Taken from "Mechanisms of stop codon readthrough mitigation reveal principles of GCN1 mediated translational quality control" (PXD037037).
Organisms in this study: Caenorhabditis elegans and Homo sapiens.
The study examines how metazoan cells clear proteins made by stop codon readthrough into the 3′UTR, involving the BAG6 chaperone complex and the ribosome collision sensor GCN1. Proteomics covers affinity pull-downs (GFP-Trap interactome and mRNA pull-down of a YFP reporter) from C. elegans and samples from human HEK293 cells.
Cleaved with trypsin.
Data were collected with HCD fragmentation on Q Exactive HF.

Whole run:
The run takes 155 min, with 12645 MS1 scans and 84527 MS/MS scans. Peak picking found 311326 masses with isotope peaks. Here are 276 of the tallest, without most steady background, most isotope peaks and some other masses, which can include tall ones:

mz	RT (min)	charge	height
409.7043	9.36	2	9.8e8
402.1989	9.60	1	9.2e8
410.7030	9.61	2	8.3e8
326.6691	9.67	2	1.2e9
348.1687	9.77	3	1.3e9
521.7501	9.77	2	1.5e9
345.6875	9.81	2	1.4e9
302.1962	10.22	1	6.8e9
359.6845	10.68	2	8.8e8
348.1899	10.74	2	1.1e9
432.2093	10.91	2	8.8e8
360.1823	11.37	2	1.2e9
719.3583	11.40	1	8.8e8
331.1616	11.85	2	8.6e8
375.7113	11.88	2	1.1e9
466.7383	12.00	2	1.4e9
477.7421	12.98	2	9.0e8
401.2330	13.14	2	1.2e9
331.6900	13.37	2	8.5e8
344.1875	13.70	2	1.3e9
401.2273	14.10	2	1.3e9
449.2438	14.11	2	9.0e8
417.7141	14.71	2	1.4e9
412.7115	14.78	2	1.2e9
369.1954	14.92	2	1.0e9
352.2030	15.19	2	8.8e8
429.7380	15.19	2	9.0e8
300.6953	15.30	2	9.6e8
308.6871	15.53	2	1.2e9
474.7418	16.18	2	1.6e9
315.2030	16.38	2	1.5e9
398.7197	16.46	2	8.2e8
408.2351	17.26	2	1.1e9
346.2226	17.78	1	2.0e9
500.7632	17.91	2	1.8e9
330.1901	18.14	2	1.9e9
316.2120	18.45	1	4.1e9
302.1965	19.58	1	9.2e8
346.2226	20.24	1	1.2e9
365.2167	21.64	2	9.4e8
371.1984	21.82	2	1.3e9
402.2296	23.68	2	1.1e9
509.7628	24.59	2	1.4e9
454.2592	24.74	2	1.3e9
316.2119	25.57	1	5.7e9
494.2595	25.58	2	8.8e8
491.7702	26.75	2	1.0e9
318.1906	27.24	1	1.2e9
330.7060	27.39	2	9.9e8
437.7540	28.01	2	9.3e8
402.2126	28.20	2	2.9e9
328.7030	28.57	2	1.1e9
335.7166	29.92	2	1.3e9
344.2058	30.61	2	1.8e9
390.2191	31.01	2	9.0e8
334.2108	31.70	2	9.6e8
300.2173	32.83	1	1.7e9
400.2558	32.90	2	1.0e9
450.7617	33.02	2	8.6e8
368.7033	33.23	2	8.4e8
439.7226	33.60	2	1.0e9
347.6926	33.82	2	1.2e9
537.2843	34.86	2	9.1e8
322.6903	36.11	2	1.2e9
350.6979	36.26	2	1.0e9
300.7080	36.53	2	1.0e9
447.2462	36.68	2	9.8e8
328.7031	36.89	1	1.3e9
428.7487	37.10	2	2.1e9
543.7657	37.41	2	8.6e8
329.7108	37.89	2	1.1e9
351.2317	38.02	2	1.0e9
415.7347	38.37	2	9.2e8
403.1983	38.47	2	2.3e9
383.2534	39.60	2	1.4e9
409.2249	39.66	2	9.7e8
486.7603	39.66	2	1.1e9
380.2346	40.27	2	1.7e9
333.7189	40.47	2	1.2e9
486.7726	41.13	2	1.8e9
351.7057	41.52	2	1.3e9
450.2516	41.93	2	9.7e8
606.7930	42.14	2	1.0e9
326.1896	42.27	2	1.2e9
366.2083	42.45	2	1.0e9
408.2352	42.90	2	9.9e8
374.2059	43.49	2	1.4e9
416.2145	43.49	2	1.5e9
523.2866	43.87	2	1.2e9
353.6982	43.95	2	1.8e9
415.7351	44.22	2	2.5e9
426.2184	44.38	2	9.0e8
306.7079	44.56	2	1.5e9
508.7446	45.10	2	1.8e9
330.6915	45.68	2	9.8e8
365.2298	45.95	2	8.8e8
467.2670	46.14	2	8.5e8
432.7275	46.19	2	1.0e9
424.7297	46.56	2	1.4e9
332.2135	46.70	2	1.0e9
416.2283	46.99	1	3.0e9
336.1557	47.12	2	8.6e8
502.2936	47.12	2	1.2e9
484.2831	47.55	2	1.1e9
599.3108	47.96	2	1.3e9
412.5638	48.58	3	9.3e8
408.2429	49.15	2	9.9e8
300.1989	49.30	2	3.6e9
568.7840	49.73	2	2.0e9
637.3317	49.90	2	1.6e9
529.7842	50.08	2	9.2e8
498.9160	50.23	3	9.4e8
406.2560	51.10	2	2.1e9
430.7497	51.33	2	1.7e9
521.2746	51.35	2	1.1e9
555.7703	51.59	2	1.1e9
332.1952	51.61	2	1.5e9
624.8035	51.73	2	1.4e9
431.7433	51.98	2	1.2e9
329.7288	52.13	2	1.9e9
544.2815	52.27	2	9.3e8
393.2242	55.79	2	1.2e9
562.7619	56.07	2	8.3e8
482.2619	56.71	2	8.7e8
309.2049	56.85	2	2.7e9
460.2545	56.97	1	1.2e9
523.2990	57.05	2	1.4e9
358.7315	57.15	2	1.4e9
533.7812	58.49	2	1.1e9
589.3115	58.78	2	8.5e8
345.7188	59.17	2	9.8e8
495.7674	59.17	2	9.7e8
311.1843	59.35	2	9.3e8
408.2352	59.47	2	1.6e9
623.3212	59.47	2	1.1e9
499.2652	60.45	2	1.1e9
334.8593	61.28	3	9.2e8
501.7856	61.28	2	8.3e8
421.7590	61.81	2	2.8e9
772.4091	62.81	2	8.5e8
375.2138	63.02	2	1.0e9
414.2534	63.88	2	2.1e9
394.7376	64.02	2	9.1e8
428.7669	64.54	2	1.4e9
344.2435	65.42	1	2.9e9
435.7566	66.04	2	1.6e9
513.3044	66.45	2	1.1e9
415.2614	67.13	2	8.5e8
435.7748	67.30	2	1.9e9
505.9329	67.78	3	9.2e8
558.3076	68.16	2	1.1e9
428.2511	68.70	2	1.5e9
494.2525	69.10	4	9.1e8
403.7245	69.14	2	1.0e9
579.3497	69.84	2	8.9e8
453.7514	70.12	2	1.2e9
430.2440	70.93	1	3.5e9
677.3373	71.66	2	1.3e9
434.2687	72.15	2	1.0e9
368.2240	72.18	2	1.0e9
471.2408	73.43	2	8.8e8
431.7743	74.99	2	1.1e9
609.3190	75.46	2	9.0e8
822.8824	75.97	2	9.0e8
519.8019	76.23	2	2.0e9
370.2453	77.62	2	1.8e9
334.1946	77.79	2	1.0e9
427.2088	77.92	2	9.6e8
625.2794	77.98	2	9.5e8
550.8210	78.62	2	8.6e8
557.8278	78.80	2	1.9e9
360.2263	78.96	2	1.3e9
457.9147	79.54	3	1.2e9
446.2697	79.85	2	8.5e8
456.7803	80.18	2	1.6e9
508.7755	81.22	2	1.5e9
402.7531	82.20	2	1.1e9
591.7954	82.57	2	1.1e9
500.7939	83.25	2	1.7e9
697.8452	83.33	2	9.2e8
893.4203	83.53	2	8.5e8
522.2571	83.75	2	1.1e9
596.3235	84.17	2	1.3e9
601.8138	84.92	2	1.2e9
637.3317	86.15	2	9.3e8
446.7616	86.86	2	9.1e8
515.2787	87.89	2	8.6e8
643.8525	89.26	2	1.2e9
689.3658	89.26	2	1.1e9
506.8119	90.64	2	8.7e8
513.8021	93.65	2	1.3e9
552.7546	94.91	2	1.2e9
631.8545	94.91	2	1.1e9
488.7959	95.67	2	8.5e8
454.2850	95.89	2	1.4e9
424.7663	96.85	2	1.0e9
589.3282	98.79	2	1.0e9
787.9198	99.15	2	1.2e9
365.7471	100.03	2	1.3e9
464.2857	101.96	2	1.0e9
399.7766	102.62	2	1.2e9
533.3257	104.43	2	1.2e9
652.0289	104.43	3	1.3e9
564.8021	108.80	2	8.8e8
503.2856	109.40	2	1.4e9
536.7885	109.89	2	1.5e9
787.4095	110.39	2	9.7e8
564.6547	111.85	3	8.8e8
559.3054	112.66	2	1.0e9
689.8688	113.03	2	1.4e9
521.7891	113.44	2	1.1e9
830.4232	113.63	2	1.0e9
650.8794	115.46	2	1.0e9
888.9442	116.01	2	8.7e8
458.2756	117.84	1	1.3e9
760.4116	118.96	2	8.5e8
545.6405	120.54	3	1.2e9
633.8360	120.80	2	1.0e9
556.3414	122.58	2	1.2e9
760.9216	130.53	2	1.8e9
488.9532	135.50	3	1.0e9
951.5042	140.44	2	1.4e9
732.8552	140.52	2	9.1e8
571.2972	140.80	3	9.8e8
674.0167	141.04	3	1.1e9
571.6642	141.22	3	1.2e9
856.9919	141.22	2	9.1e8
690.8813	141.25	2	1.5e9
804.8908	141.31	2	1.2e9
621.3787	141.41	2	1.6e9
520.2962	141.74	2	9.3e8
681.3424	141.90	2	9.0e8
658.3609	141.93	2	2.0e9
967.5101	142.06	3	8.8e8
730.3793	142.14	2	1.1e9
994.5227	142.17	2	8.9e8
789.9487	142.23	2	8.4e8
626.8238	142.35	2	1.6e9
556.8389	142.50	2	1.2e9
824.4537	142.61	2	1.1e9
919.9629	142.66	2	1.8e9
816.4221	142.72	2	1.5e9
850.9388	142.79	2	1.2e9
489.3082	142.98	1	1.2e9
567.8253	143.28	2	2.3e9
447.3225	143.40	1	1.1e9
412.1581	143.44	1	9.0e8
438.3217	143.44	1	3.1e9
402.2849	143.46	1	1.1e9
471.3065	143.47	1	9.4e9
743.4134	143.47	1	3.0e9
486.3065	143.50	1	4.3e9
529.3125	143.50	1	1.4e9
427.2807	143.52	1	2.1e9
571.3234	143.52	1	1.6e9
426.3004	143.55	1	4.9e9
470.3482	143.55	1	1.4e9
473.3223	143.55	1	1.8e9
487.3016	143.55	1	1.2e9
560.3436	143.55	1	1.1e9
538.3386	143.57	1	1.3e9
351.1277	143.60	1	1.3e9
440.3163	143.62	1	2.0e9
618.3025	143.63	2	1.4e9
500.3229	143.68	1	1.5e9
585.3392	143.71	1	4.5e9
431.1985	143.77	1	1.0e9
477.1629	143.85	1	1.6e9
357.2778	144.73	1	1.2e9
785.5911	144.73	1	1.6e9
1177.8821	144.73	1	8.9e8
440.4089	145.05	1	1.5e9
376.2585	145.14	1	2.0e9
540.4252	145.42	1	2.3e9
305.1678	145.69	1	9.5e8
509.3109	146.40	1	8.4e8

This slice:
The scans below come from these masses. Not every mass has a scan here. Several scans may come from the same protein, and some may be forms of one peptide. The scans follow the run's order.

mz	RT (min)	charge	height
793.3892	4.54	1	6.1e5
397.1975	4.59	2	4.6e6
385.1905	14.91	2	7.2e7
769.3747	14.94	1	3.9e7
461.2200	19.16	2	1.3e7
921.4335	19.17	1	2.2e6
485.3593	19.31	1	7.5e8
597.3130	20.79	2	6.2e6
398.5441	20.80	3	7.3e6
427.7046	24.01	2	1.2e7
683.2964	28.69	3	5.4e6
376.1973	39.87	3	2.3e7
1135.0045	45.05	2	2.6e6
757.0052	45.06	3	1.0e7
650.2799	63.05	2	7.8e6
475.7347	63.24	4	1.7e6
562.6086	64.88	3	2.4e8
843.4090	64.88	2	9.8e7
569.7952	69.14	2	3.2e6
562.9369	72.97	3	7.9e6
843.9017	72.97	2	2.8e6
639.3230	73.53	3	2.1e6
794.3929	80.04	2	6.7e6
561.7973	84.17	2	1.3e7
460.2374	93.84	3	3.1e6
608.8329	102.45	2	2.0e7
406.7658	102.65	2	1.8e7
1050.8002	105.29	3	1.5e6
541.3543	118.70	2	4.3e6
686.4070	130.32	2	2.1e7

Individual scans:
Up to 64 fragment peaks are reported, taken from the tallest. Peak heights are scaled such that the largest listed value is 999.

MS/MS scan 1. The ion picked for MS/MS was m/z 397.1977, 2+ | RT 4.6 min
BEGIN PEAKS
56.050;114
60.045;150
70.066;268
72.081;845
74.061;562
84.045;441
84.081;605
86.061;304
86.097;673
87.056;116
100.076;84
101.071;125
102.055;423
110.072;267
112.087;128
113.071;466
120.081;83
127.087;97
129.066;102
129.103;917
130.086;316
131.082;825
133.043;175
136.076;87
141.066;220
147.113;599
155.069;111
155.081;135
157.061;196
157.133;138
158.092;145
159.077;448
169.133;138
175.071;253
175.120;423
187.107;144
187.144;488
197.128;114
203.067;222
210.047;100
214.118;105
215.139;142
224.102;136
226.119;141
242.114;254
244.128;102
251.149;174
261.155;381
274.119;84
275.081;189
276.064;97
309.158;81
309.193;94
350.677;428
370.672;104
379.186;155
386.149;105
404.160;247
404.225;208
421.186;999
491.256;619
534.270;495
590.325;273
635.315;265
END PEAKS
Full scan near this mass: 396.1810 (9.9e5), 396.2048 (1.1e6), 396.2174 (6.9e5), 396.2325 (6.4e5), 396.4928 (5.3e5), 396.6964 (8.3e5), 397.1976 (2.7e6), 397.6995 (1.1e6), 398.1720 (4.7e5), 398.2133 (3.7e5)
Call: GTTIC[Carbamidomethyl]NK (90%)
Source protein: Transthyretin-like protein 15 (ttr-15, Q22288)
Annotated peaks: 147.113 -> y1, 261.155 -> y2, 421.186 -> y3, 534.270 -> y4, 635.315 -> y5, 159.077 -> b2, 129.103 -> y1-H2O, 130.086 -> y1-NH3, 244.128 -> y2-NH3, 404.160 -> y3-NH3, 309.158 -> y5-H2O 2+, 141.066 -> b2-H2O, 242.114 -> b3-H2O, 131.082 -> a2, 74.061 -> Imm-T, 84.081 -> Imm-K-NH3, 86.097 -> Imm-L/I, 87.056 -> Imm-N, 133.043 -> Imm-C(cam)

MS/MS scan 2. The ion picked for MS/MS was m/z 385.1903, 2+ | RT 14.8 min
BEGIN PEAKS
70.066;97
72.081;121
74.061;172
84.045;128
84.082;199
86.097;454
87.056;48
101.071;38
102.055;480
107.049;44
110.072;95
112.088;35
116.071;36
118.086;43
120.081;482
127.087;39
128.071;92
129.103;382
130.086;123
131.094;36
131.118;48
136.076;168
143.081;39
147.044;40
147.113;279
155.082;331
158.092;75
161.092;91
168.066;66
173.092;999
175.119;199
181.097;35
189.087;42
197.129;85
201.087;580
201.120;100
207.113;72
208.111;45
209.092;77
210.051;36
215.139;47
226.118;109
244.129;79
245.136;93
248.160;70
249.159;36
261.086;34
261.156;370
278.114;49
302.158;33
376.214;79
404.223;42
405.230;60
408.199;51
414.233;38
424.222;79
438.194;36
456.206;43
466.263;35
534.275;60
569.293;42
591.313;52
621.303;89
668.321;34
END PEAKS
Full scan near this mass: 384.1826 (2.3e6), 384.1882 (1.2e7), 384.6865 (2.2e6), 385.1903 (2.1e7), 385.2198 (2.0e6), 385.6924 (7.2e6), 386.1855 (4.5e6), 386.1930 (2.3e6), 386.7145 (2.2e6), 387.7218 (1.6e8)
Call: TSDAFTK (95%)
Source protein: Leucine carboxyl methyltransferase 1 (lcmt-1, P46554)
Annotated peaks: 147.113 -> y1, 248.160 -> y2, 466.263 -> y4, 668.321 -> y6, 189.087 -> b2, 129.103 -> y1-H2O, 130.086 -> y1-NH3, 74.061 -> a1, 161.092 -> a2, 84.082 -> Imm-K-NH3, 120.081 -> Imm-F

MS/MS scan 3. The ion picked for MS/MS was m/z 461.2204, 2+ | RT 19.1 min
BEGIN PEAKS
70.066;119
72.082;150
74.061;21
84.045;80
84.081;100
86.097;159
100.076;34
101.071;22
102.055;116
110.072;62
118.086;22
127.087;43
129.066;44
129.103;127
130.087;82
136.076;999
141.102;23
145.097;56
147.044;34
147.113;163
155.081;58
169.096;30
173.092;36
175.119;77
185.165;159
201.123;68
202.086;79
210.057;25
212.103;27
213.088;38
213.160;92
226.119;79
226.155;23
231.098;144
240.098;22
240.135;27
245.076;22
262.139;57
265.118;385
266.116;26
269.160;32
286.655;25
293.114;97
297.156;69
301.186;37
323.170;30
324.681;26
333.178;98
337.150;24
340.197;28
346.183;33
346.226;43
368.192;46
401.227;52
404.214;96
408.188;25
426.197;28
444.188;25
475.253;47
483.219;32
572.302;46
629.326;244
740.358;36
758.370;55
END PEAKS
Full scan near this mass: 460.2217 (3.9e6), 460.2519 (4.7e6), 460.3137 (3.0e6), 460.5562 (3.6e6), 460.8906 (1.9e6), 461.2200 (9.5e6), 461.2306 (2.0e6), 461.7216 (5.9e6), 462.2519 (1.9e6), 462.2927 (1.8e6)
Call: YEGPAAADK (99%)
Source protein: Vitelline membrane outer layer protein 1 (CELE_Y57G11A.2, G5EBG1)
Annotated peaks: 147.113 -> y1, 262.139 -> y2, 333.178 -> y3, 404.214 -> y4, 475.253 -> y5, 572.302 -> y6, 286.655 -> y6 2+, 629.326 -> y7, 758.370 -> y8, 293.114 -> b2, 129.103 -> y1-H2O, 130.087 -> y1-NH3, 740.358 -> y8-H2O, 265.118 -> a2, 127.087 -> int(GP-CO), 141.102 -> int(PA-CO), 155.081 -> int(GP), 169.096 -> int(PA), 226.119 -> int(GPA), 240.135 -> int(PAA), 297.156 -> int(GPAA), 426.197 -> int(PAAAD), 70.066 -> Imm-P, 84.045 -> Imm-E-H2O, 84.081 -> Imm-K-NH3, 102.055 -> Imm-E, 136.076 -> Imm-Y

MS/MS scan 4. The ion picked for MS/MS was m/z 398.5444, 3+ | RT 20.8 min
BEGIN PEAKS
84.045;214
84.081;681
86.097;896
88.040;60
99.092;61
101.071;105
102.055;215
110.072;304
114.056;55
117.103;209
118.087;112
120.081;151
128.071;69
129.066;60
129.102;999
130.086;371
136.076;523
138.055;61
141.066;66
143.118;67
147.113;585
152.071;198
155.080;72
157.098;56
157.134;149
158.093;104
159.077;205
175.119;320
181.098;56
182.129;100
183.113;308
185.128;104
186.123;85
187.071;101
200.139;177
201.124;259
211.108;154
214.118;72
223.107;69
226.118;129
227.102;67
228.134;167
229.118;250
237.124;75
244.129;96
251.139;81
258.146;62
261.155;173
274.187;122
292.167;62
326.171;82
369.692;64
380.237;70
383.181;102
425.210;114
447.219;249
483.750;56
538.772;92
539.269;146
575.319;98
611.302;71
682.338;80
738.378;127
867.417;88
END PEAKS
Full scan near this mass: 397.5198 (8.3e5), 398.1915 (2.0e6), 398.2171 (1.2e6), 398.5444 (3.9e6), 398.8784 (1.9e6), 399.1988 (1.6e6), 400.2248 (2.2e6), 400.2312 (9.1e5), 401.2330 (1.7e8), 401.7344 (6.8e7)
Call: VQVEYKGENK (99%)
Source protein: Heat shock protein hsp-1 (hsp-1, P09446)
Annotated peaks: 147.113 -> y1, 261.155 -> y2, 447.219 -> y4, 575.319 -> y5, 738.378 -> y6, 369.692 -> y6 2+, 867.417 -> y7, 483.750 -> y8 2+, 228.134 -> b2, 129.102 -> y1-H2O, 130.086 -> y1-NH3, 244.129 -> y2-NH3, 425.210 -> y7-H2O 2+, 538.772 -> y9-H2O 2+, 539.269 -> y9-NH3 2+, 211.108 -> b2-NH3, 200.139 -> a2, 84.045 -> Imm-E-H2O, 84.081 -> Imm-K-NH3, 101.071 -> Imm-Q, 102.055 -> Imm-E, 136.076 -> Imm-Y

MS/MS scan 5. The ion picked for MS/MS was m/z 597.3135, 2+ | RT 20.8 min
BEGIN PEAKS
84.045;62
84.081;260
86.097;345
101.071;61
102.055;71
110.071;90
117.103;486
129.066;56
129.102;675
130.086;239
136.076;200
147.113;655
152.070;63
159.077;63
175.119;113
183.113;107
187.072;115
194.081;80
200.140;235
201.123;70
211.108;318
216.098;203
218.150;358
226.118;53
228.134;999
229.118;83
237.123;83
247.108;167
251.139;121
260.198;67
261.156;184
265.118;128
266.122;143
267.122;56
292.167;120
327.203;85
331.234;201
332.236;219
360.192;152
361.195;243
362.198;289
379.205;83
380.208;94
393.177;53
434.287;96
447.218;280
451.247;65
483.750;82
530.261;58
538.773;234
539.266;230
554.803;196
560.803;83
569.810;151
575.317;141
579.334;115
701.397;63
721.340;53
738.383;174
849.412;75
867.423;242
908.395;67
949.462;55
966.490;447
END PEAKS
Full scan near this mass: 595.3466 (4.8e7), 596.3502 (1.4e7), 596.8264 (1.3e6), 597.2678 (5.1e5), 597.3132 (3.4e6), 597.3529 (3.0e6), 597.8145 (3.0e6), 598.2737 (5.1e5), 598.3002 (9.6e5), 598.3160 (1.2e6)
The same neutral mass as scan 4, in a different charge state and at about the same time. Shared peaks include scan 4's b2, y1, y2, y4, y5, y6, y7 and y8 2+.
Call: VQVEYKGENK (99%)
Source protein: Heat shock protein hsp-1 (hsp-1, P09446)
Annotated peaks: 147.113 -> y1, 261.156 -> y2, 447.218 -> y4, 575.317 -> y5, 738.383 -> y6, 867.423 -> y7, 966.490 -> y8, 483.750 -> y8 2+, 228.134 -> b2, 327.203 -> b3, 129.102 -> y1-H2O, 130.086 -> y1-NH3, 849.412 -> y7-H2O, 949.462 -> y8-NH3, 538.773 -> y9-H2O 2+, 539.266 -> y9-NH3 2+, 211.108 -> b2-NH3, 200.140 -> a2, 159.077 -> int(GE-CO), 187.072 -> int(GE), 201.123 -> int(VE-CO), 229.118 -> int(VE), 292.167 -> int(YK), 84.045 -> Imm-E-H2O, 84.081 -> Imm-K-NH3, 101.071 -> Imm-Q, 102.055 -> Imm-E, 136.076 -> Imm-Y

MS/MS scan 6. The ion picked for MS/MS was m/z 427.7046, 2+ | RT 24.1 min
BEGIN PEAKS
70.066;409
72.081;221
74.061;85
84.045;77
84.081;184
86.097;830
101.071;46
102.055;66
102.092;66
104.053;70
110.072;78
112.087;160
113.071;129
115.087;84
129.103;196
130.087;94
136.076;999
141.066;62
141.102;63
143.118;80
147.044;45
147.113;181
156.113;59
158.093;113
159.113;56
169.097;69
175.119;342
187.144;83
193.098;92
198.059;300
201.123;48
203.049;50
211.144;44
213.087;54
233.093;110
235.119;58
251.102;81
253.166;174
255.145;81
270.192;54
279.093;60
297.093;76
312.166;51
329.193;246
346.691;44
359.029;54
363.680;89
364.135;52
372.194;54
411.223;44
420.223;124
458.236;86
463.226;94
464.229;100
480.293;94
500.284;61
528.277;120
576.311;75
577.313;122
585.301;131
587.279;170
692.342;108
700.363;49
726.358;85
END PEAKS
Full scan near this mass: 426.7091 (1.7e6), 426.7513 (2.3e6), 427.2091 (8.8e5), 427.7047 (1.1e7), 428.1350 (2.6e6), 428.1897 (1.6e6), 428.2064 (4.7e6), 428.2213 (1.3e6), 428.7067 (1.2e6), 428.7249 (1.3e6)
Call: YDINSSR (75%)
Source protein: Ground-like domain-containing protein (grd-3, Q9TYW7), if the peptide is right
Annotated peaks: 175.119 -> y1, 463.226 -> y4, 576.311 -> y5, 279.093 -> b2, 158.093 -> y1-NH3, 251.102 -> a2, 86.097 -> Imm-L/I, 112.087 -> Imm-R-NH3, 136.076 -> Imm-Y

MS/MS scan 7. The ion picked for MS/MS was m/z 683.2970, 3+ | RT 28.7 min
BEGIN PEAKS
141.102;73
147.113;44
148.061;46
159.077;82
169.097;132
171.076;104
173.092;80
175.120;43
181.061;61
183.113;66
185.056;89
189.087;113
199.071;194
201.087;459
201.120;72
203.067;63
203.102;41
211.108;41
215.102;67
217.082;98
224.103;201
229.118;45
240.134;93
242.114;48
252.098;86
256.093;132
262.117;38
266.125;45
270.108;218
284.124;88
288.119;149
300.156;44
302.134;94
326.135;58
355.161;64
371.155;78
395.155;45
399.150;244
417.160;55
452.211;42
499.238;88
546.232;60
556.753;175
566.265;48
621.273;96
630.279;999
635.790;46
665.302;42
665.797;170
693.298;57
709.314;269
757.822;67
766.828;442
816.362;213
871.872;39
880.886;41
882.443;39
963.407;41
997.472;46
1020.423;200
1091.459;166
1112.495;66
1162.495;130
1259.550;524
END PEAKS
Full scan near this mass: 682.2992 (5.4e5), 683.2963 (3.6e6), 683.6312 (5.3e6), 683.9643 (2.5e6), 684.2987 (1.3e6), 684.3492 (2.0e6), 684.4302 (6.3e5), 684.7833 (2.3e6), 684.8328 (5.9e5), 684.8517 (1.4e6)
Call: ESAEVDSAPAAGGRKDEDDE (99%)
Source protein: Proteoglycan 4 (CELE_ZC449.5, Q23330)
Annotated peaks: 148.061 -> y1, 963.407 -> y8, 1020.423 -> y9, 1091.459 -> y10, 546.232 -> y10 2+, 1162.495 -> y11, 1259.550 -> y12, 630.279 -> y12 2+, 665.797 -> y13 2+, 709.314 -> y14 2+, 766.828 -> y15 2+, 816.362 -> y16 2+, 880.886 -> y17 2+, 217.082 -> b2, 288.119 -> b3, 417.160 -> b4, 621.273 -> y12-H2O 2+, 757.822 -> y15-H2O 2+, 871.872 -> y17-H2O 2+, 199.071 -> b2-H2O, 270.108 -> b3-H2O, 399.150 -> b4-H2O, 189.087 -> a2, 141.102 -> int(AP-CO), 159.077 -> int(SA), 169.097 -> int(AP), 173.092 -> int(AE-CO), 185.056 -> int(DS-H2O), 201.087 -> int(AE), 203.067 -> int(DS), 211.108 -> int(EV-H2O), 215.102 -> int(VD), 229.118 -> int(EV), 240.134 -> int(APA), 284.124 -> int(VDS-H2O), 300.156 -> int(AEV), 302.134 -> int(VDS), 371.155 -> int(DSAP)

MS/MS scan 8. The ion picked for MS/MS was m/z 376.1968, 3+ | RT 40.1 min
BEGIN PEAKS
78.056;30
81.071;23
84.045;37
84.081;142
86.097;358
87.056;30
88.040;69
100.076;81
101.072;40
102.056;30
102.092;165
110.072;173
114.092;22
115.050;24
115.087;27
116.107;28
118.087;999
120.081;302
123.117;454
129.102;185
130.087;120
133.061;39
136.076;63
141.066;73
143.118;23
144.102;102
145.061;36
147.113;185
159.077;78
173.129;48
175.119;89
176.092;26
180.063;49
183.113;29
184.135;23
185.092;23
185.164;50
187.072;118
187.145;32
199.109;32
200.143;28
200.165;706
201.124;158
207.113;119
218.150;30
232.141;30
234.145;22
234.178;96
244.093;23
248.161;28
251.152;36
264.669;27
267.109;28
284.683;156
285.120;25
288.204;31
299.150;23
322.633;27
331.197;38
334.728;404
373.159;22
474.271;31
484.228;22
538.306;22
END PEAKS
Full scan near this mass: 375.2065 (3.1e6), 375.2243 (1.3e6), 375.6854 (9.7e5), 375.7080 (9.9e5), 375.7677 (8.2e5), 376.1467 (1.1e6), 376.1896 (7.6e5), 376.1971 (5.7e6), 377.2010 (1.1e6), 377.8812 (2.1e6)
Call: no confident match

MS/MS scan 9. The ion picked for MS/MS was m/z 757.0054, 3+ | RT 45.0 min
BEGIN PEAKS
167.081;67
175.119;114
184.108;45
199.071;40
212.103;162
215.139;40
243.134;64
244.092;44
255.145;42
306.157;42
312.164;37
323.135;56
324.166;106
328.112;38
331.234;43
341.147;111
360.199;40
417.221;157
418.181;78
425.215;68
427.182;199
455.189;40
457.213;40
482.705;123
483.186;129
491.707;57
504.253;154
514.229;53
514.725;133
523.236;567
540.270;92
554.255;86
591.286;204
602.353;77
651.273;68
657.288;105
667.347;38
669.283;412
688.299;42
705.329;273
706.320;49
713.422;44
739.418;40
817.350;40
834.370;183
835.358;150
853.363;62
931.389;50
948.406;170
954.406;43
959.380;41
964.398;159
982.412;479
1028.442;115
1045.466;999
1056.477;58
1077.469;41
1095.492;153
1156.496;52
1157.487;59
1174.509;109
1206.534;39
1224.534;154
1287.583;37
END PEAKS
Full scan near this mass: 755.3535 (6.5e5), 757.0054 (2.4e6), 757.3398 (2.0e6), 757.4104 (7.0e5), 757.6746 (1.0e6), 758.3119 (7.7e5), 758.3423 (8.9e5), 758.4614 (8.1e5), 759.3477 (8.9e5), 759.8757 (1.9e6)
Call: SVHTEDPSEIEPNENSSGGGAR (99%)
Source protein: Probable U2 small nuclear ribonucleoprotein A' (mog-2, Q9BLB6)
Annotated peaks: 175.119 -> y1, 360.199 -> y4, 417.221 -> y5, 504.253 -> y6, 591.286 -> y7, 705.329 -> y8, 834.370 -> y9, 948.406 -> y10, 1045.466 -> y11, 523.236 -> y11 2+, 1174.509 -> y12, 1287.583 -> y13, 324.166 -> b3, 425.215 -> b4, 554.255 -> b5, 669.283 -> b6, 853.363 -> b8, 427.182 -> b8 2+, 982.412 -> b9, 491.707 -> b9 2+, 1095.492 -> b10, 1224.534 -> b11, 688.299 -> y8-NH3, 817.350 -> y9-NH3, 931.389 -> y10-NH3, 1028.442 -> y11-NH3, 514.229 -> y11-H2O 2+, 514.725 -> y11-NH3 2+, 1156.496 -> y12-H2O, 1157.487 -> y12-NH3, 306.157 -> b3-H2O, 651.273 -> b6-H2O, 835.358 -> b8-H2O, 418.181 -> b8-H2O 2+, 964.398 -> b9-H2O, 482.705 -> b9-H2O 2+, 1077.469 -> b10-H2O, 1206.534 -> b11-H2O, 184.108 -> int(PN-CO), 212.103 -> int(PN), 215.139 -> int(EI-CO), 243.134 -> int(EI), 244.092 -> int(NE), 323.135 -> int(EPN-H2O), 341.147 -> int(EPN), 455.189 -> int(PNEN), 483.186 -> int(HTED)

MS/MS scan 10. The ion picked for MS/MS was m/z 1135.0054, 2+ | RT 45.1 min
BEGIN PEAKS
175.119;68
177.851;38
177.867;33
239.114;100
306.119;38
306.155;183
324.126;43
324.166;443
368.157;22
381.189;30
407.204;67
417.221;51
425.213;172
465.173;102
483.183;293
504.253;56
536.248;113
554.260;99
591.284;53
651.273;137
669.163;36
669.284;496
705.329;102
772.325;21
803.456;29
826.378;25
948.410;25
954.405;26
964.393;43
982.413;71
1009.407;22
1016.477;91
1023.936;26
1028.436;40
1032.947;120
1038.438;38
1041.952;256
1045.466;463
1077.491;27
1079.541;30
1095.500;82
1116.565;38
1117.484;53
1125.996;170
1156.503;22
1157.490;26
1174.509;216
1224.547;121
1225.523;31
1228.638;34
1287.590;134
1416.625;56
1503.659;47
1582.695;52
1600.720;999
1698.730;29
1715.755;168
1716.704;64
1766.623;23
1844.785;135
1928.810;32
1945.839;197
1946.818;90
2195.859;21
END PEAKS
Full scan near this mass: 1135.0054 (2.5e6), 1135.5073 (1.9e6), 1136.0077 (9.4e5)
Same neutral mass as scan 9, at another charge and at about the same time. Shared peaks include that scan's y5, y6, y7, y8, y10, y11, y12 and y13.
Call: SVHTEDPSEIEPNENSSGGGAR (99%)
Source protein: Probable U2 small nuclear ribonucleoprotein A' (mog-2, Q9BLB6)
Annotated peaks: 175.119 -> y1, 417.221 -> y5, 504.253 -> y6, 591.284 -> y7, 705.329 -> y8, 948.410 -> y10, 1045.466 -> y11, 1174.509 -> y12, 1287.590 -> y13, 1416.625 -> y14, 1503.659 -> y15, 1600.720 -> y16, 1715.755 -> y17, 1844.785 -> y18, 1945.839 -> y19, 1041.952 -> y20 2+, 324.166 -> b3, 425.213 -> b4, 554.260 -> b5, 669.284 -> b6, 982.413 -> b9, 1095.500 -> b10, 1224.547 -> b11, 1028.436 -> y11-NH3, 1156.503 -> y12-H2O, 1157.490 -> y12-NH3, 1582.695 -> y16-H2O, 1698.730 -> y17-NH3, 1928.810 -> y19-NH3, 1032.947 -> y20-H2O 2+, 306.155 -> b3-H2O, 407.204 -> b4-H2O, 536.248 -> b5-H2O, 651.273 -> b6-H2O, 964.393 -> b9-H2O, 1077.491 -> b10-H2O, 1125.996 -> precursor-H2O 2+, 239.114 -> int(HT), 368.157 -> int(HTE), 483.183 -> int(HTED)

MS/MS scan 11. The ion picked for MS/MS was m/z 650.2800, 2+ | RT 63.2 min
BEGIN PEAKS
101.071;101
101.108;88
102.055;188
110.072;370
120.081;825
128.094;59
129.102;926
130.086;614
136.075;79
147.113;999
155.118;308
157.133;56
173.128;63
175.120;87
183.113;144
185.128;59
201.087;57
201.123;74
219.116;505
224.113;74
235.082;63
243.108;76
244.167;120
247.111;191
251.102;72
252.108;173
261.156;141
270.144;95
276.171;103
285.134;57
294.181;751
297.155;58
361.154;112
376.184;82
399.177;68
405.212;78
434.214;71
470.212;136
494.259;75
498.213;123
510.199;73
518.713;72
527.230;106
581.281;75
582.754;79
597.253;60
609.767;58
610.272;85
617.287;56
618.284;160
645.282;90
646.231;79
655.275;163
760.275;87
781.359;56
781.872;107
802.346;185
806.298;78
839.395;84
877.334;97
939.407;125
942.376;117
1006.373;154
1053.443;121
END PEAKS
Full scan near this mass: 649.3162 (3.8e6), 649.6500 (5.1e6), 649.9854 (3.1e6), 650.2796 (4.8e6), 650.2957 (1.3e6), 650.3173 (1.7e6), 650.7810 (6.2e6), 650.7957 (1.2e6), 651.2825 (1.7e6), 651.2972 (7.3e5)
Call: no reliable match

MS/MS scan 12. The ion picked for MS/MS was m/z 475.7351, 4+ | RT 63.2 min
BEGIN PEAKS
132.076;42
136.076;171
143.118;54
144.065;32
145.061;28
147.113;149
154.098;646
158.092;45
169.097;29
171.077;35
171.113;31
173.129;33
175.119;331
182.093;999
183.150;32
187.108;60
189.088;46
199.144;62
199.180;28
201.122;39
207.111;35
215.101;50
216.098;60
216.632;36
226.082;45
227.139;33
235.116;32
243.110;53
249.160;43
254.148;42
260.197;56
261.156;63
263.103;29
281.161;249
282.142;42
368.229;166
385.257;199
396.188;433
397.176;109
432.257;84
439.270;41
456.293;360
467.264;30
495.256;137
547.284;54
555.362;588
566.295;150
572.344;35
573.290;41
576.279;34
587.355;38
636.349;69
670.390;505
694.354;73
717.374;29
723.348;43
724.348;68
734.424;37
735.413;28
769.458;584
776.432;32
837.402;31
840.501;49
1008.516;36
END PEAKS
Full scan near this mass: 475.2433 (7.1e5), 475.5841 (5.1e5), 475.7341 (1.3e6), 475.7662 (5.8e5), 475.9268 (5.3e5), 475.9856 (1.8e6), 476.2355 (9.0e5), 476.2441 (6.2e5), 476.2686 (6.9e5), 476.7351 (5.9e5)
Call: NQVAMNPHNTVFDAK[Carboxymethyl]R (40%)
Source protein: Heat shock protein hsp-1 (hsp-1, P09446), if the peptide is right
Annotated peaks: 175.119 -> y1, 432.257 -> y3, 216.632 -> y3 2+, 547.284 -> y4, 694.354 -> y5, 1008.516 -> y8, 573.290 -> y9 2+, 243.110 -> b2, 158.092 -> y1-NH3, 226.082 -> b2-NH3, 396.188 -> b4-NH3

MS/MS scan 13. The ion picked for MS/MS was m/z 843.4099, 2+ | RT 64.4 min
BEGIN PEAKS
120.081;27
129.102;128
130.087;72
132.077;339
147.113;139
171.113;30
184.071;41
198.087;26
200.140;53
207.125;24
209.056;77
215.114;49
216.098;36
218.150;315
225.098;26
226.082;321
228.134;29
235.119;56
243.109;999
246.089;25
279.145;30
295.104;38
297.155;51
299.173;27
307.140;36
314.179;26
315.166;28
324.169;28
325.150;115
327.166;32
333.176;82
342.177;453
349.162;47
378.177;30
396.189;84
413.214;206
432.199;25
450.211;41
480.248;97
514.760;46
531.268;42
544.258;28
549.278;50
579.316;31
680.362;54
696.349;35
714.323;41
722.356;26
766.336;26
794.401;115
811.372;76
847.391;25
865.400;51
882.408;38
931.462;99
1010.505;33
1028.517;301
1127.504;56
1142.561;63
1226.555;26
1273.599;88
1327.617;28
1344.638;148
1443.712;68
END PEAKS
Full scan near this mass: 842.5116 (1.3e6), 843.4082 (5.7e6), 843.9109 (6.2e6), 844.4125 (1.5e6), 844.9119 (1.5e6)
Call: NQVAMNPHNTVFDAK (99%)
Source protein: Heat shock protein hsp-1 (hsp-1, P09446)
Annotated peaks: 147.113 -> y1, 218.150 -> y2, 333.176 -> y3, 480.248 -> y4, 579.316 -> y5, 680.362 -> y6, 794.401 -> y7, 931.462 -> y8, 1028.517 -> y9, 514.760 -> y9 2+, 1142.561 -> y10, 1273.599 -> y11, 1344.638 -> y12, 1443.712 -> y13, 722.356 -> y13 2+, 243.109 -> b2, 342.177 -> b3, 413.214 -> b4, 544.258 -> b5, 129.102 -> y1-H2O, 130.087 -> y1-NH3, 200.140 -> y2-H2O, 315.166 -> y3-H2O, 1010.505 -> y9-H2O, 1327.617 -> y12-NH3, 225.098 -> b2-H2O, 226.082 -> b2-NH3, 324.169 -> b3-H2O, 325.150 -> b3-NH3, 396.189 -> b4-NH3, 215.114 -> a2, 314.179 -> a3, 171.113 -> int(VA), 198.087 -> int(NT-H2O), 207.125 -> int(PH-CO), 216.098 -> int(NT), 228.134 -> int(QV), 235.119 -> int(PH), 246.089 -> int(MN), 299.173 -> int(QVA), 349.162 -> int(NPH), 450.211 -> int(PHNT), 549.278 -> int(PHNTV), 696.349 -> int(PHNTVF), 120.081 -> Imm-F

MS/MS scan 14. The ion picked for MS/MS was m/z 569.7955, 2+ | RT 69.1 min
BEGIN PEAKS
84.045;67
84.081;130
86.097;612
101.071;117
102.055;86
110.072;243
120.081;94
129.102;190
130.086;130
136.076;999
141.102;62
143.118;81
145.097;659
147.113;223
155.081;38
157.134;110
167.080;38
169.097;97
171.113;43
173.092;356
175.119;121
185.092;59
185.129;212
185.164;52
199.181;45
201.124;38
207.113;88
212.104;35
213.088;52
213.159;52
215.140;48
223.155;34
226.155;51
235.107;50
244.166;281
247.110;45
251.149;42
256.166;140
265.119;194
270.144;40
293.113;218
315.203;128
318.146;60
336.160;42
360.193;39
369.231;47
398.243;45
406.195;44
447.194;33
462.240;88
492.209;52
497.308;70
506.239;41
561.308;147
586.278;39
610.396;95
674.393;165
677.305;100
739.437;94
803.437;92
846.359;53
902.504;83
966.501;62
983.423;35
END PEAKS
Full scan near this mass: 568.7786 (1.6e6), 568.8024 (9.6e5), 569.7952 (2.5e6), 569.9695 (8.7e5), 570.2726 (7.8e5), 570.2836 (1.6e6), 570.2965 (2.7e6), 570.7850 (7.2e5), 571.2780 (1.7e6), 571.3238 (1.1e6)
Call: TAYEIVM[Oxidation]APK (99%)
Source protein: Ground-like domain-containing protein (grd-3, Q9TYW7)
Annotated peaks: 147.113 -> y1, 244.166 -> y2, 315.203 -> y3, 462.240 -> y4, 561.308 -> y5, 674.393 -> y6, 803.437 -> y7, 966.501 -> y8, 173.092 -> b2, 336.160 -> b3, 129.102 -> y1-H2O, 130.086 -> y1-NH3, 226.155 -> y2-H2O, 398.243 -> y4-CH4SO, 497.308 -> y5-CH4SO, 610.396 -> y6-CH4SO, 739.437 -> y7-CH4SO, 902.504 -> y8-CH4SO, 155.081 -> b2-H2O, 318.146 -> b3-H2O, 447.194 -> b4-H2O, 145.097 -> a2, 141.102 -> int(AP-CO), 169.097 -> int(AP), 185.164 -> int(IV-CO), 207.113 -> int(AY-CO), 213.159 -> int(IV), 235.107 -> int(AY), 247.110 -> int(VM[Oxidation]), 265.119 -> int(YE-CO), 293.113 -> int(YE), 360.193 -> int(IVM[Oxidation]), 406.195 -> int(YEI), 84.045 -> Imm-E-H2O, 84.081 -> Imm-K-NH3, 86.097 -> Imm-L/I, 102.055 -> Imm-E, 136.076 -> Imm-Y

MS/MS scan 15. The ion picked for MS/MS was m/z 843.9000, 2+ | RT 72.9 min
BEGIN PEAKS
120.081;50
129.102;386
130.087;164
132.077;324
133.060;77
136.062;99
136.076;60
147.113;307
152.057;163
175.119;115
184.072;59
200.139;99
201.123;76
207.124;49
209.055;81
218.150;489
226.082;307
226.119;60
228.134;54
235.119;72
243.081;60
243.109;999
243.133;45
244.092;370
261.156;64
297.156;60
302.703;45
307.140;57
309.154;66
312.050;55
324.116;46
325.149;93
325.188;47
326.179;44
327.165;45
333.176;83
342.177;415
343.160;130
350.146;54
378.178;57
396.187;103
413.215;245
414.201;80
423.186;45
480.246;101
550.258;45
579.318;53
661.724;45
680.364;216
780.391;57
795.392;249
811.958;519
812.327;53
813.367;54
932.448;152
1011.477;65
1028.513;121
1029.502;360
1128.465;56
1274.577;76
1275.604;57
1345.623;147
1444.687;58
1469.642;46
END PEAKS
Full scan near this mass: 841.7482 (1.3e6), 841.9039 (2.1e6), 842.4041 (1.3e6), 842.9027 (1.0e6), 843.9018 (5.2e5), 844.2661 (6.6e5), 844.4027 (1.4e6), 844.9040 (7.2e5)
Against scan 13, the neutral mass is about 0.98 Da heavier. The peaks in common include that scan's b3, b4, y1, y2, y3, y4, y5 and y6. Shifted by that mass: scan 13's y7 to 795.392, y8 to 932.448, y9 to 1029.502, y11 to 1274.577, y12 to 1345.623.
Call: NQVAMNPHN[Deamidated]TVFDAK (99%)
Source protein: Heat shock protein hsp-1 (hsp-1, P09446)
Annotated peaks: 147.113 -> y1, 218.150 -> y2, 333.176 -> y3, 480.246 -> y4, 579.318 -> y5, 680.364 -> y6, 795.392 -> y7, 932.448 -> y8, 1029.502 -> y9, 1274.577 -> y11, 1345.623 -> y12, 1444.687 -> y13, 243.109 -> b2, 342.177 -> b3, 413.215 -> b4, 1469.642 -> b13, 129.102 -> y1-H2O, 130.087 -> y1-NH3, 200.139 -> y2-H2O, 201.123 -> y2-NH3, 226.082 -> b2-NH3, 325.149 -> b3-NH3, 396.187 -> b4-NH3, 207.124 -> int(PH-CO), 228.134 -> int(QV), 235.119 -> int(PH), 350.146 -> int(PHN[Deamidated]), 550.258 -> int(PHN[Deamidated]TV), 120.081 -> Imm-F

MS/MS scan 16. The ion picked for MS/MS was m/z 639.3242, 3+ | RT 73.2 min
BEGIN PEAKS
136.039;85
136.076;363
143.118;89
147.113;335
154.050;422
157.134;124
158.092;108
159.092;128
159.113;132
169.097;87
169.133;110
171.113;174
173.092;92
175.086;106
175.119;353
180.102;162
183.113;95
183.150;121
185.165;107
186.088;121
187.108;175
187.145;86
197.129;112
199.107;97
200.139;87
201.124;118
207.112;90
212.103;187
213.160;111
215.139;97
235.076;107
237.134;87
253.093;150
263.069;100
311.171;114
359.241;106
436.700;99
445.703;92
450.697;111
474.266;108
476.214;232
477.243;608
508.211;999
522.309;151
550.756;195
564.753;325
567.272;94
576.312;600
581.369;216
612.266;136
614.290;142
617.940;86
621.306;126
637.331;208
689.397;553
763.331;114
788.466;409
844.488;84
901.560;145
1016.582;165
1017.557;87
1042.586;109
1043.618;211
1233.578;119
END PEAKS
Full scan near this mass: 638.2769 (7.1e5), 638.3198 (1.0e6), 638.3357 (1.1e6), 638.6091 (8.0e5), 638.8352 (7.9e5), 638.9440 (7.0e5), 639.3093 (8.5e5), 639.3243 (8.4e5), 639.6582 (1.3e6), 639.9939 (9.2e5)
Call: M[Oxidation]DK[Carboxymethyl]SQVHDIVLVGGSTR (70%)
Source protein: Heat shock protein hsp-1 (hsp-1, P09446), if the peptide is right
Annotated peaks: 175.119 -> y1, 477.243 -> y5, 576.312 -> y6, 689.397 -> y7, 788.466 -> y8, 901.560 -> y9, 1016.582 -> y10, 263.069 -> b2, 763.331 -> b6, 450.697 -> b7 2+, 508.211 -> b8 2+, 564.753 -> b9 2+, 614.290 -> b10 2+, 158.092 -> y1-NH3, 235.076 -> a2, 185.165 -> int(IV-CO), 213.160 -> int(IV), 237.134 -> int(VH), 253.093 -> int(HD)

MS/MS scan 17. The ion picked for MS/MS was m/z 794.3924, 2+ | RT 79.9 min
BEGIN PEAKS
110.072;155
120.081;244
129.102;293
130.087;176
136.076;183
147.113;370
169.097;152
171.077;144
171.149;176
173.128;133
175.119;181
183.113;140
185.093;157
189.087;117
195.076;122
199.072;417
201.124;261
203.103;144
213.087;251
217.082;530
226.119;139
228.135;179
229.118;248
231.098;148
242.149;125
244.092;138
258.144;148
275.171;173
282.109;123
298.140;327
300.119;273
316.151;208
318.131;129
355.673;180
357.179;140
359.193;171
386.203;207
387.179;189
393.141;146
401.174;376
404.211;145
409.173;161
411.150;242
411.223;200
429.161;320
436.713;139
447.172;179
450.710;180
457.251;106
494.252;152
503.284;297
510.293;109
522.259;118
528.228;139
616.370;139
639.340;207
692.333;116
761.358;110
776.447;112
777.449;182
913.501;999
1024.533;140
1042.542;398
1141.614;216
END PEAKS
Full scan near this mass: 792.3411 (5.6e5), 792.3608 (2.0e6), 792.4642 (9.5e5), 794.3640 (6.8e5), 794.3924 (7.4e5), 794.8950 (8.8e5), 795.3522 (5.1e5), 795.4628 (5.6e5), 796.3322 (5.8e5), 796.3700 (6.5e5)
Call: ETSEVEPAEIVEQK (99%)
Source protein: Titin homolog (ttn-1, G4SLH0)
Annotated peaks: 147.113 -> y1, 275.171 -> y2, 404.211 -> y3, 503.284 -> y4, 616.370 -> y5, 913.501 -> y8, 457.251 -> y8 2+, 1042.542 -> y9, 1141.614 -> y10, 231.098 -> b2, 318.131 -> b3, 447.172 -> b4, 129.102 -> y1-H2O, 130.087 -> y1-NH3, 258.144 -> y2-NH3, 386.203 -> y3-H2O, 1024.533 -> y9-H2O, 213.087 -> b2-H2O, 300.119 -> b3-H2O, 429.161 -> b4-H2O, 528.228 -> b5-H2O, 203.103 -> a2, 298.140 -> int(EPA), 316.151 -> int(SEV), 357.179 -> int(VEQ), 411.223 -> int(PAEI), 510.293 -> int(PAEIV)

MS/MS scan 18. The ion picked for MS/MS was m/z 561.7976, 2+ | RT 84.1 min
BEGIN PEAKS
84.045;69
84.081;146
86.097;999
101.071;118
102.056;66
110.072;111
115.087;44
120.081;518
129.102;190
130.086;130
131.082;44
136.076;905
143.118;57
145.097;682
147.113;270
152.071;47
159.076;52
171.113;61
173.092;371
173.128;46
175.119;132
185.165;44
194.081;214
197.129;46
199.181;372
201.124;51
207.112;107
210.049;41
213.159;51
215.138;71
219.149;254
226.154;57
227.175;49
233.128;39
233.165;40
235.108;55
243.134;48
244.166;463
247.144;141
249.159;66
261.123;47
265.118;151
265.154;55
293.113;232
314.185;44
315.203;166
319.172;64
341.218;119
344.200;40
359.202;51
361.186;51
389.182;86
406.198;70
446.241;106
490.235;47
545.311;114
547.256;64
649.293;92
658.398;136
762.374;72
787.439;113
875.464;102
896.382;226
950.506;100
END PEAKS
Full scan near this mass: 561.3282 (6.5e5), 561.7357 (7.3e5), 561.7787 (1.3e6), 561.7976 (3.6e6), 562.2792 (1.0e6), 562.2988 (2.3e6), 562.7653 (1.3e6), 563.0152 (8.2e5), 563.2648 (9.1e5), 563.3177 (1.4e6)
Compared with scan 14, this peptide measures about 16.00 Da lighter. Shared peaks include scan 14's b2, y1, y2 and y3. Shifted by that mass: that scan's y4 to 446.241, y5 to 545.311, y6 to 658.398, y7 to 787.439, y8 to 950.506.
Call: TAYEIVMAPK (99%)
Source protein: Ground-like domain-containing protein (grd-3, Q9TYW7)
Annotated peaks: 147.113 -> y1, 244.166 -> y2, 315.203 -> y3, 446.241 -> y4, 545.311 -> y5, 658.398 -> y6, 787.439 -> y7, 950.506 -> y8, 173.092 -> b2, 129.102 -> y1-H2O, 130.086 -> y1-NH3, 226.154 -> y2-H2O, 145.097 -> a2, 185.165 -> int(IV-CO), 207.112 -> int(AY-CO), 213.159 -> int(IV), 215.138 -> int(EI-CO), 235.108 -> int(AY), 243.134 -> int(EI), 265.118 -> int(YE-CO), 293.113 -> int(YE), 344.200 -> int(IVM), 406.198 -> int(YEI), 84.045 -> Imm-E-H2O, 84.081 -> Imm-K-NH3, 86.097 -> Imm-L/I, 102.056 -> Imm-E, 136.076 -> Imm-Y

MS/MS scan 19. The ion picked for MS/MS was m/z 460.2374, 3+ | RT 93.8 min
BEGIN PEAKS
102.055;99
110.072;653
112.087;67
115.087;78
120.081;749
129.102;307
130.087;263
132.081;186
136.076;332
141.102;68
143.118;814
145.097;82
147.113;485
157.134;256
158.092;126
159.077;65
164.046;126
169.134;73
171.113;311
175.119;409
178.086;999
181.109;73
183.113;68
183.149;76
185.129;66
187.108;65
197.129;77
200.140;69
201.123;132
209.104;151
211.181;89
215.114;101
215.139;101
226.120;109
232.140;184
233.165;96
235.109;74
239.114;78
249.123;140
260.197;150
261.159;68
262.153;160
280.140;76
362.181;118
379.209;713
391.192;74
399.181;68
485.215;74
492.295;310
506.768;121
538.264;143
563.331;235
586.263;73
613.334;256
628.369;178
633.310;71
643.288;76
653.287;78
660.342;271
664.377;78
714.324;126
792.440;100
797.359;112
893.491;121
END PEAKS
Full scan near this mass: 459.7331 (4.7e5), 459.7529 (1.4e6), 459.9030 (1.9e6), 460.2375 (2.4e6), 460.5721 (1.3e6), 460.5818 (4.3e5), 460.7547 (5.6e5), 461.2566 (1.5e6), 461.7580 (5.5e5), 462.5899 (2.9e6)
Call: IDRLDIDFESR (99%)
Source protein: Ran GTPase-activating protein 2 (ran-2, P34342)
Annotated peaks: 175.119 -> y1, 262.153 -> y2, 391.192 -> y3, 538.264 -> y4, 653.287 -> y5, 633.310 -> y10 2+, 613.334 -> b5, 158.092 -> y1-NH3, 201.123 -> a2, 102.055 -> Imm-E, 112.087 -> Imm-R-NH3, 120.081 -> Imm-F

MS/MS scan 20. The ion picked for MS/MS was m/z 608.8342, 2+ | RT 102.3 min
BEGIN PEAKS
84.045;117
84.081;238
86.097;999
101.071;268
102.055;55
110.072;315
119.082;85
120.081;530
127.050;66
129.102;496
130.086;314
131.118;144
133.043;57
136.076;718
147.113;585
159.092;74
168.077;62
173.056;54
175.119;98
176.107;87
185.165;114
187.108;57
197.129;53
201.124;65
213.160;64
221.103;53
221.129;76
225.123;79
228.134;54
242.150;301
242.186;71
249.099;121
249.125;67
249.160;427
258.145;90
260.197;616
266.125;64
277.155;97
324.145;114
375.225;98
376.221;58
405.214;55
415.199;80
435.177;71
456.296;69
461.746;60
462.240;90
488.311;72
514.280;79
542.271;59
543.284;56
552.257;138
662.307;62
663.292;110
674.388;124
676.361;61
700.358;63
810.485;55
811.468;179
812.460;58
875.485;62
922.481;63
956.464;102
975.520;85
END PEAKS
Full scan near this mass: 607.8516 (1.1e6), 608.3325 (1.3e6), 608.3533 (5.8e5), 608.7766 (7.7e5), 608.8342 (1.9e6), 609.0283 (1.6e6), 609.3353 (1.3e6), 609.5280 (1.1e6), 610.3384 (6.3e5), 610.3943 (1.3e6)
Call: YLQHWLDLK with an M+1 precursor (90%)
Annotated peaks: 147.113 -> y1, 260.197 -> y2, 375.225 -> y3, 488.311 -> y4, 674.388 -> y5, 277.155 -> b2, 405.214 -> b3, 542.271 -> b4, 956.464 -> b7, 129.102 -> y1-H2O, 130.086 -> y1-NH3, 242.186 -> y2-H2O, 922.481 -> y7-NH3, 461.746 -> y7-NH3 2+, 249.160 -> a2, 514.280 -> a4, 242.150 -> int(LQ), 266.125 -> int(QH), 324.145 -> int(HW), 415.199 -> int(WLD), 552.257 -> int(HWLD), 84.045 -> Imm-Q-NH3, 84.081 -> Imm-K-NH3, 86.097 -> Imm-L/I, 101.071 -> Imm-Q, 110.072 -> Imm-H, 136.076 -> Imm-Y, 159.092 -> Imm-W

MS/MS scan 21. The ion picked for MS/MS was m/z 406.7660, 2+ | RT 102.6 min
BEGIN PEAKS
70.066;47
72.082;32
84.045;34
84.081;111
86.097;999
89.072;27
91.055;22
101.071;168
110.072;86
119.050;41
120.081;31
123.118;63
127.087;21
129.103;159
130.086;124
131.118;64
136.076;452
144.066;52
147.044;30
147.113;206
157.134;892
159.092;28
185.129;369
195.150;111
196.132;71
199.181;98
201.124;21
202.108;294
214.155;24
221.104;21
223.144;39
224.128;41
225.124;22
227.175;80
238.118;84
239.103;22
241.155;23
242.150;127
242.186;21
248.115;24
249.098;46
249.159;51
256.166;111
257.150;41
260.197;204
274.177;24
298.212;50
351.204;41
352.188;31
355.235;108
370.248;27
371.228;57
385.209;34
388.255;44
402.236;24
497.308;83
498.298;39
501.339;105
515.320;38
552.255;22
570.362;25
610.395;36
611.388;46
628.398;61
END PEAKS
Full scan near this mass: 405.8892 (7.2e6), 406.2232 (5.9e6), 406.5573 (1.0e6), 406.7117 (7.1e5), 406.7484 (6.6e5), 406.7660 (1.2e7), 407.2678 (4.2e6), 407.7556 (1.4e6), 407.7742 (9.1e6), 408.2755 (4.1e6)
Call: LALIGTPK (50%)
Source protein: Isoform 2 of Xylosyltransferase 2 (XYLT2, Q9H1B5-2, Homo sapiens), if the peptide is right
Annotated peaks: 147.113 -> y1, 402.236 -> y4, 515.320 -> y5, 628.398 -> y6, 185.129 -> b2, 298.212 -> b3, 129.103 -> y1-H2O, 130.086 -> y1-NH3, 385.209 -> y4-NH3, 497.308 -> y5-H2O, 498.298 -> y5-NH3, 249.159 -> y5-H2O 2+, 610.395 -> y6-H2O, 157.134 -> a2, 199.181 -> int(LI-CO), 227.175 -> int(LI), 355.235 -> int(ALIG), 70.066 -> Imm-P, 84.081 -> Imm-K-NH3, 86.097 -> Imm-L/I

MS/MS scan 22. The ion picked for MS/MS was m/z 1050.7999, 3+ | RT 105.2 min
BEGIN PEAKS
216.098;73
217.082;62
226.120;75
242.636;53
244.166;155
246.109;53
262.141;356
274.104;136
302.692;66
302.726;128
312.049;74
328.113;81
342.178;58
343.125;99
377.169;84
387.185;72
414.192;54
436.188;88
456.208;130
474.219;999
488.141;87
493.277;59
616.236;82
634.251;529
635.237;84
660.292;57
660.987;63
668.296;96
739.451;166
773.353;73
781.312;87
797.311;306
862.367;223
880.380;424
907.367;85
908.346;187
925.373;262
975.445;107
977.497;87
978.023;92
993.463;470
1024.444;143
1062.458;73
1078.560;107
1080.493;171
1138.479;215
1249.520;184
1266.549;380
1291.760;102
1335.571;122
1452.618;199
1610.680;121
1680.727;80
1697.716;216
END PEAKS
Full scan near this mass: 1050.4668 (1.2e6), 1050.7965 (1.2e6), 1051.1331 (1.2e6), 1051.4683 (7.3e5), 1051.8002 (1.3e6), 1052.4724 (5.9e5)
Call: GGPHSEESVISGESVSGTWQNVQYC[Carbamidomethyl]PDDK with an M+1 precursor (99%)
Source protein: Vitelline membrane outer layer protein 1 (CELE_Y57G11A.2, G5EBG1)
Annotated peaks: 262.141 -> y2, 377.169 -> y3, 474.219 -> y4, 634.251 -> y5, 797.311 -> y6, 925.373 -> y7, 1024.444 -> y8, 1138.479 -> y9, 1452.618 -> y11, 1610.680 -> y13, 1697.716 -> y14, 436.188 -> b5, 781.312 -> b8, 880.380 -> b9, 993.463 -> b10, 1080.493 -> b11, 1266.549 -> b13, 456.208 -> y4-H2O, 616.236 -> y5-H2O, 907.367 -> y7-H2O, 908.346 -> y7-NH3, 1249.520 -> y10-NH3, 862.367 -> b9-H2O, 975.445 -> b10-H2O, 1335.571 -> b14-H2O, 668.296 -> b14-H2O 2+, 217.082 -> int(SE), 246.109 -> int(SGT), 274.104 -> int(SGE), 328.113 -> int(PDD), 342.178 -> int(QNV), 387.185 -> int(ISGE), 488.141 -> int(C[Carbamidomethyl]PDD)

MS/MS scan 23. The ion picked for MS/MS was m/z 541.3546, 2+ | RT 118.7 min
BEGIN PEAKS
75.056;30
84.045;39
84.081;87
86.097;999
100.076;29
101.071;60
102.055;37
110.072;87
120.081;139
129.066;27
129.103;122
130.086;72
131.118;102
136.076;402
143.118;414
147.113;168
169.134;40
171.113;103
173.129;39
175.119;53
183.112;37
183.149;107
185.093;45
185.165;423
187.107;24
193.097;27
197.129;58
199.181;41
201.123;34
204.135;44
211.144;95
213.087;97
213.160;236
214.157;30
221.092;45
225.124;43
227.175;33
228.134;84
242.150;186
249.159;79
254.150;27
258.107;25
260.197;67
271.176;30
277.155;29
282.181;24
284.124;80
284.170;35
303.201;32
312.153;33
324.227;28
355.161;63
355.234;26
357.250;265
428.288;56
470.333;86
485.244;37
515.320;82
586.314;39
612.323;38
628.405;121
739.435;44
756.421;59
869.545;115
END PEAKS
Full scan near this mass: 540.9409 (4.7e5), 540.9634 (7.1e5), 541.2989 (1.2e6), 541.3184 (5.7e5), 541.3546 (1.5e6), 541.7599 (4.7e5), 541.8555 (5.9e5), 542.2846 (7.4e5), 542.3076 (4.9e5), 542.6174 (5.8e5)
Call: VILQLSAPLK (99%)
Source protein: Ran GTPase-activating protein 2 (ran-2, P34342)
Annotated peaks: 147.113 -> y1, 260.197 -> y2, 357.250 -> y3, 428.288 -> y4, 515.320 -> y5, 628.405 -> y6, 869.545 -> y8, 213.160 -> b2, 129.103 -> y1-H2O, 130.086 -> y1-NH3, 249.159 -> y5-H2O 2+, 739.435 -> y7-NH3, 185.165 -> a2, 173.129 -> int(LS-CO), 183.112 -> int(LS-H2O), 183.149 -> int(PL-CO), 199.181 -> int(IL-CO), 201.123 -> int(LS), 211.144 -> int(PL), 214.157 -> int(LQ-CO), 227.175 -> int(IL), 242.150 -> int(LQ), 282.181 -> int(APL), 355.234 -> int(ILQ), 84.045 -> Imm-Q-NH3, 84.081 -> Imm-K-NH3, 86.097 -> Imm-L/I, 101.071 -> Imm-Q

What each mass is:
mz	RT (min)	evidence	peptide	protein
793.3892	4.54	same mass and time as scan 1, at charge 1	GTTIC[Carbamidomethyl]NK	ttr-15
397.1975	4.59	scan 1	GTTIC[Carbamidomethyl]NK	ttr-15
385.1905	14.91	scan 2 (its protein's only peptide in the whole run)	TSDAFTK	lcmt-1 (rests on one peptide)
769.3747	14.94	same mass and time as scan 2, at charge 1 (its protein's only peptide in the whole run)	TSDAFTK	lcmt-1 (rests on one peptide)
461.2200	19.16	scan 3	YEGPAAADK	Vitelline membrane outer layer protein 1 (G5EBG1)
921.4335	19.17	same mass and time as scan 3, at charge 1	YEGPAAADK	Vitelline membrane outer layer protein 1 (G5EBG1)
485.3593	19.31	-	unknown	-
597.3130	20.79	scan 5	VQVEYKGENK	hsp-1
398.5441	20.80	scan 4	VQVEYKGENK	hsp-1
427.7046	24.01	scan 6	YDINSSR (uncertain)	grd-3, if the peptide is right
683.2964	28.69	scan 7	ESAEVDSAPAAGGRKDEDDE	Proteoglycan 4 (Q23330)
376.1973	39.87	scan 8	unknown	-
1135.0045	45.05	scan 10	SVHTEDPSEIEPNENSSGGGAR	mog-2
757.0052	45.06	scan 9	SVHTEDPSEIEPNENSSGGGAR	mog-2
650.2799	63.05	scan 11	unknown	-
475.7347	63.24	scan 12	NQVAMNPHNTVFDAK[Carboxymethyl]R (only a guess)	hsp-1, if the peptide is right
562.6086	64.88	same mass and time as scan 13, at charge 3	NQVAMNPHNTVFDAK	hsp-1
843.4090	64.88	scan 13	NQVAMNPHNTVFDAK	hsp-1
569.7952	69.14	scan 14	TAYEIVM[Oxidation]APK	grd-3
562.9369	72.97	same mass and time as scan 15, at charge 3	NQVAMNPHN[Deamidated]TVFDAK	hsp-1
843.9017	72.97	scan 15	NQVAMNPHN[Deamidated]TVFDAK	hsp-1
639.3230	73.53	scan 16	M[Oxidation]DK[Carboxymethyl]SQVHDIVLVGGSTR (uncertain)	hsp-1, if the peptide is right
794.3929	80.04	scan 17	ETSEVEPAEIVEQK	ttn-1
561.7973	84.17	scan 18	TAYEIVMAPK	grd-3
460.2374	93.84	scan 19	IDRLDIDFESR	ran-2
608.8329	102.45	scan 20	YLQHWLDLK with an M+1 precursor	-
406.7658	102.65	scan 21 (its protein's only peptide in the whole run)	LALIGTPK (uncertain)	XYLT2, if the peptide is right (rests on one peptide)
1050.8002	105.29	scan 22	GGPHSEESVISGESVSGTWQNVQYC[Carbamidomethyl]PDDK with an M+1 precursor	Vitelline membrane outer layer protein 1 (G5EBG1)
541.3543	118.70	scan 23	VILQLSAPLK	ran-2
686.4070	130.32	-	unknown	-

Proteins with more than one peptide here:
- Scans 3 and 22: 2 peptides of Vitelline membrane outer layer protein 1 (CELE_Y57G11A.2, G5EBG1). These scans cover residues 77-105 and 235-243 of its 640 residues.
- Scans 4, 5, 13 and 15: 2 peptides of Heat shock protein hsp-1 (hsp-1, P09446). These scans cover residues 57-71 and 104-113 of its 640 residues. Scans 12 and 16 may belong here too.
- Scans 19 and 23: 2 peptides of Ran GTPase-activating protein 2 (ran-2, P34342). These scans cover residues 841-851 and 859-868 of its 960 residues.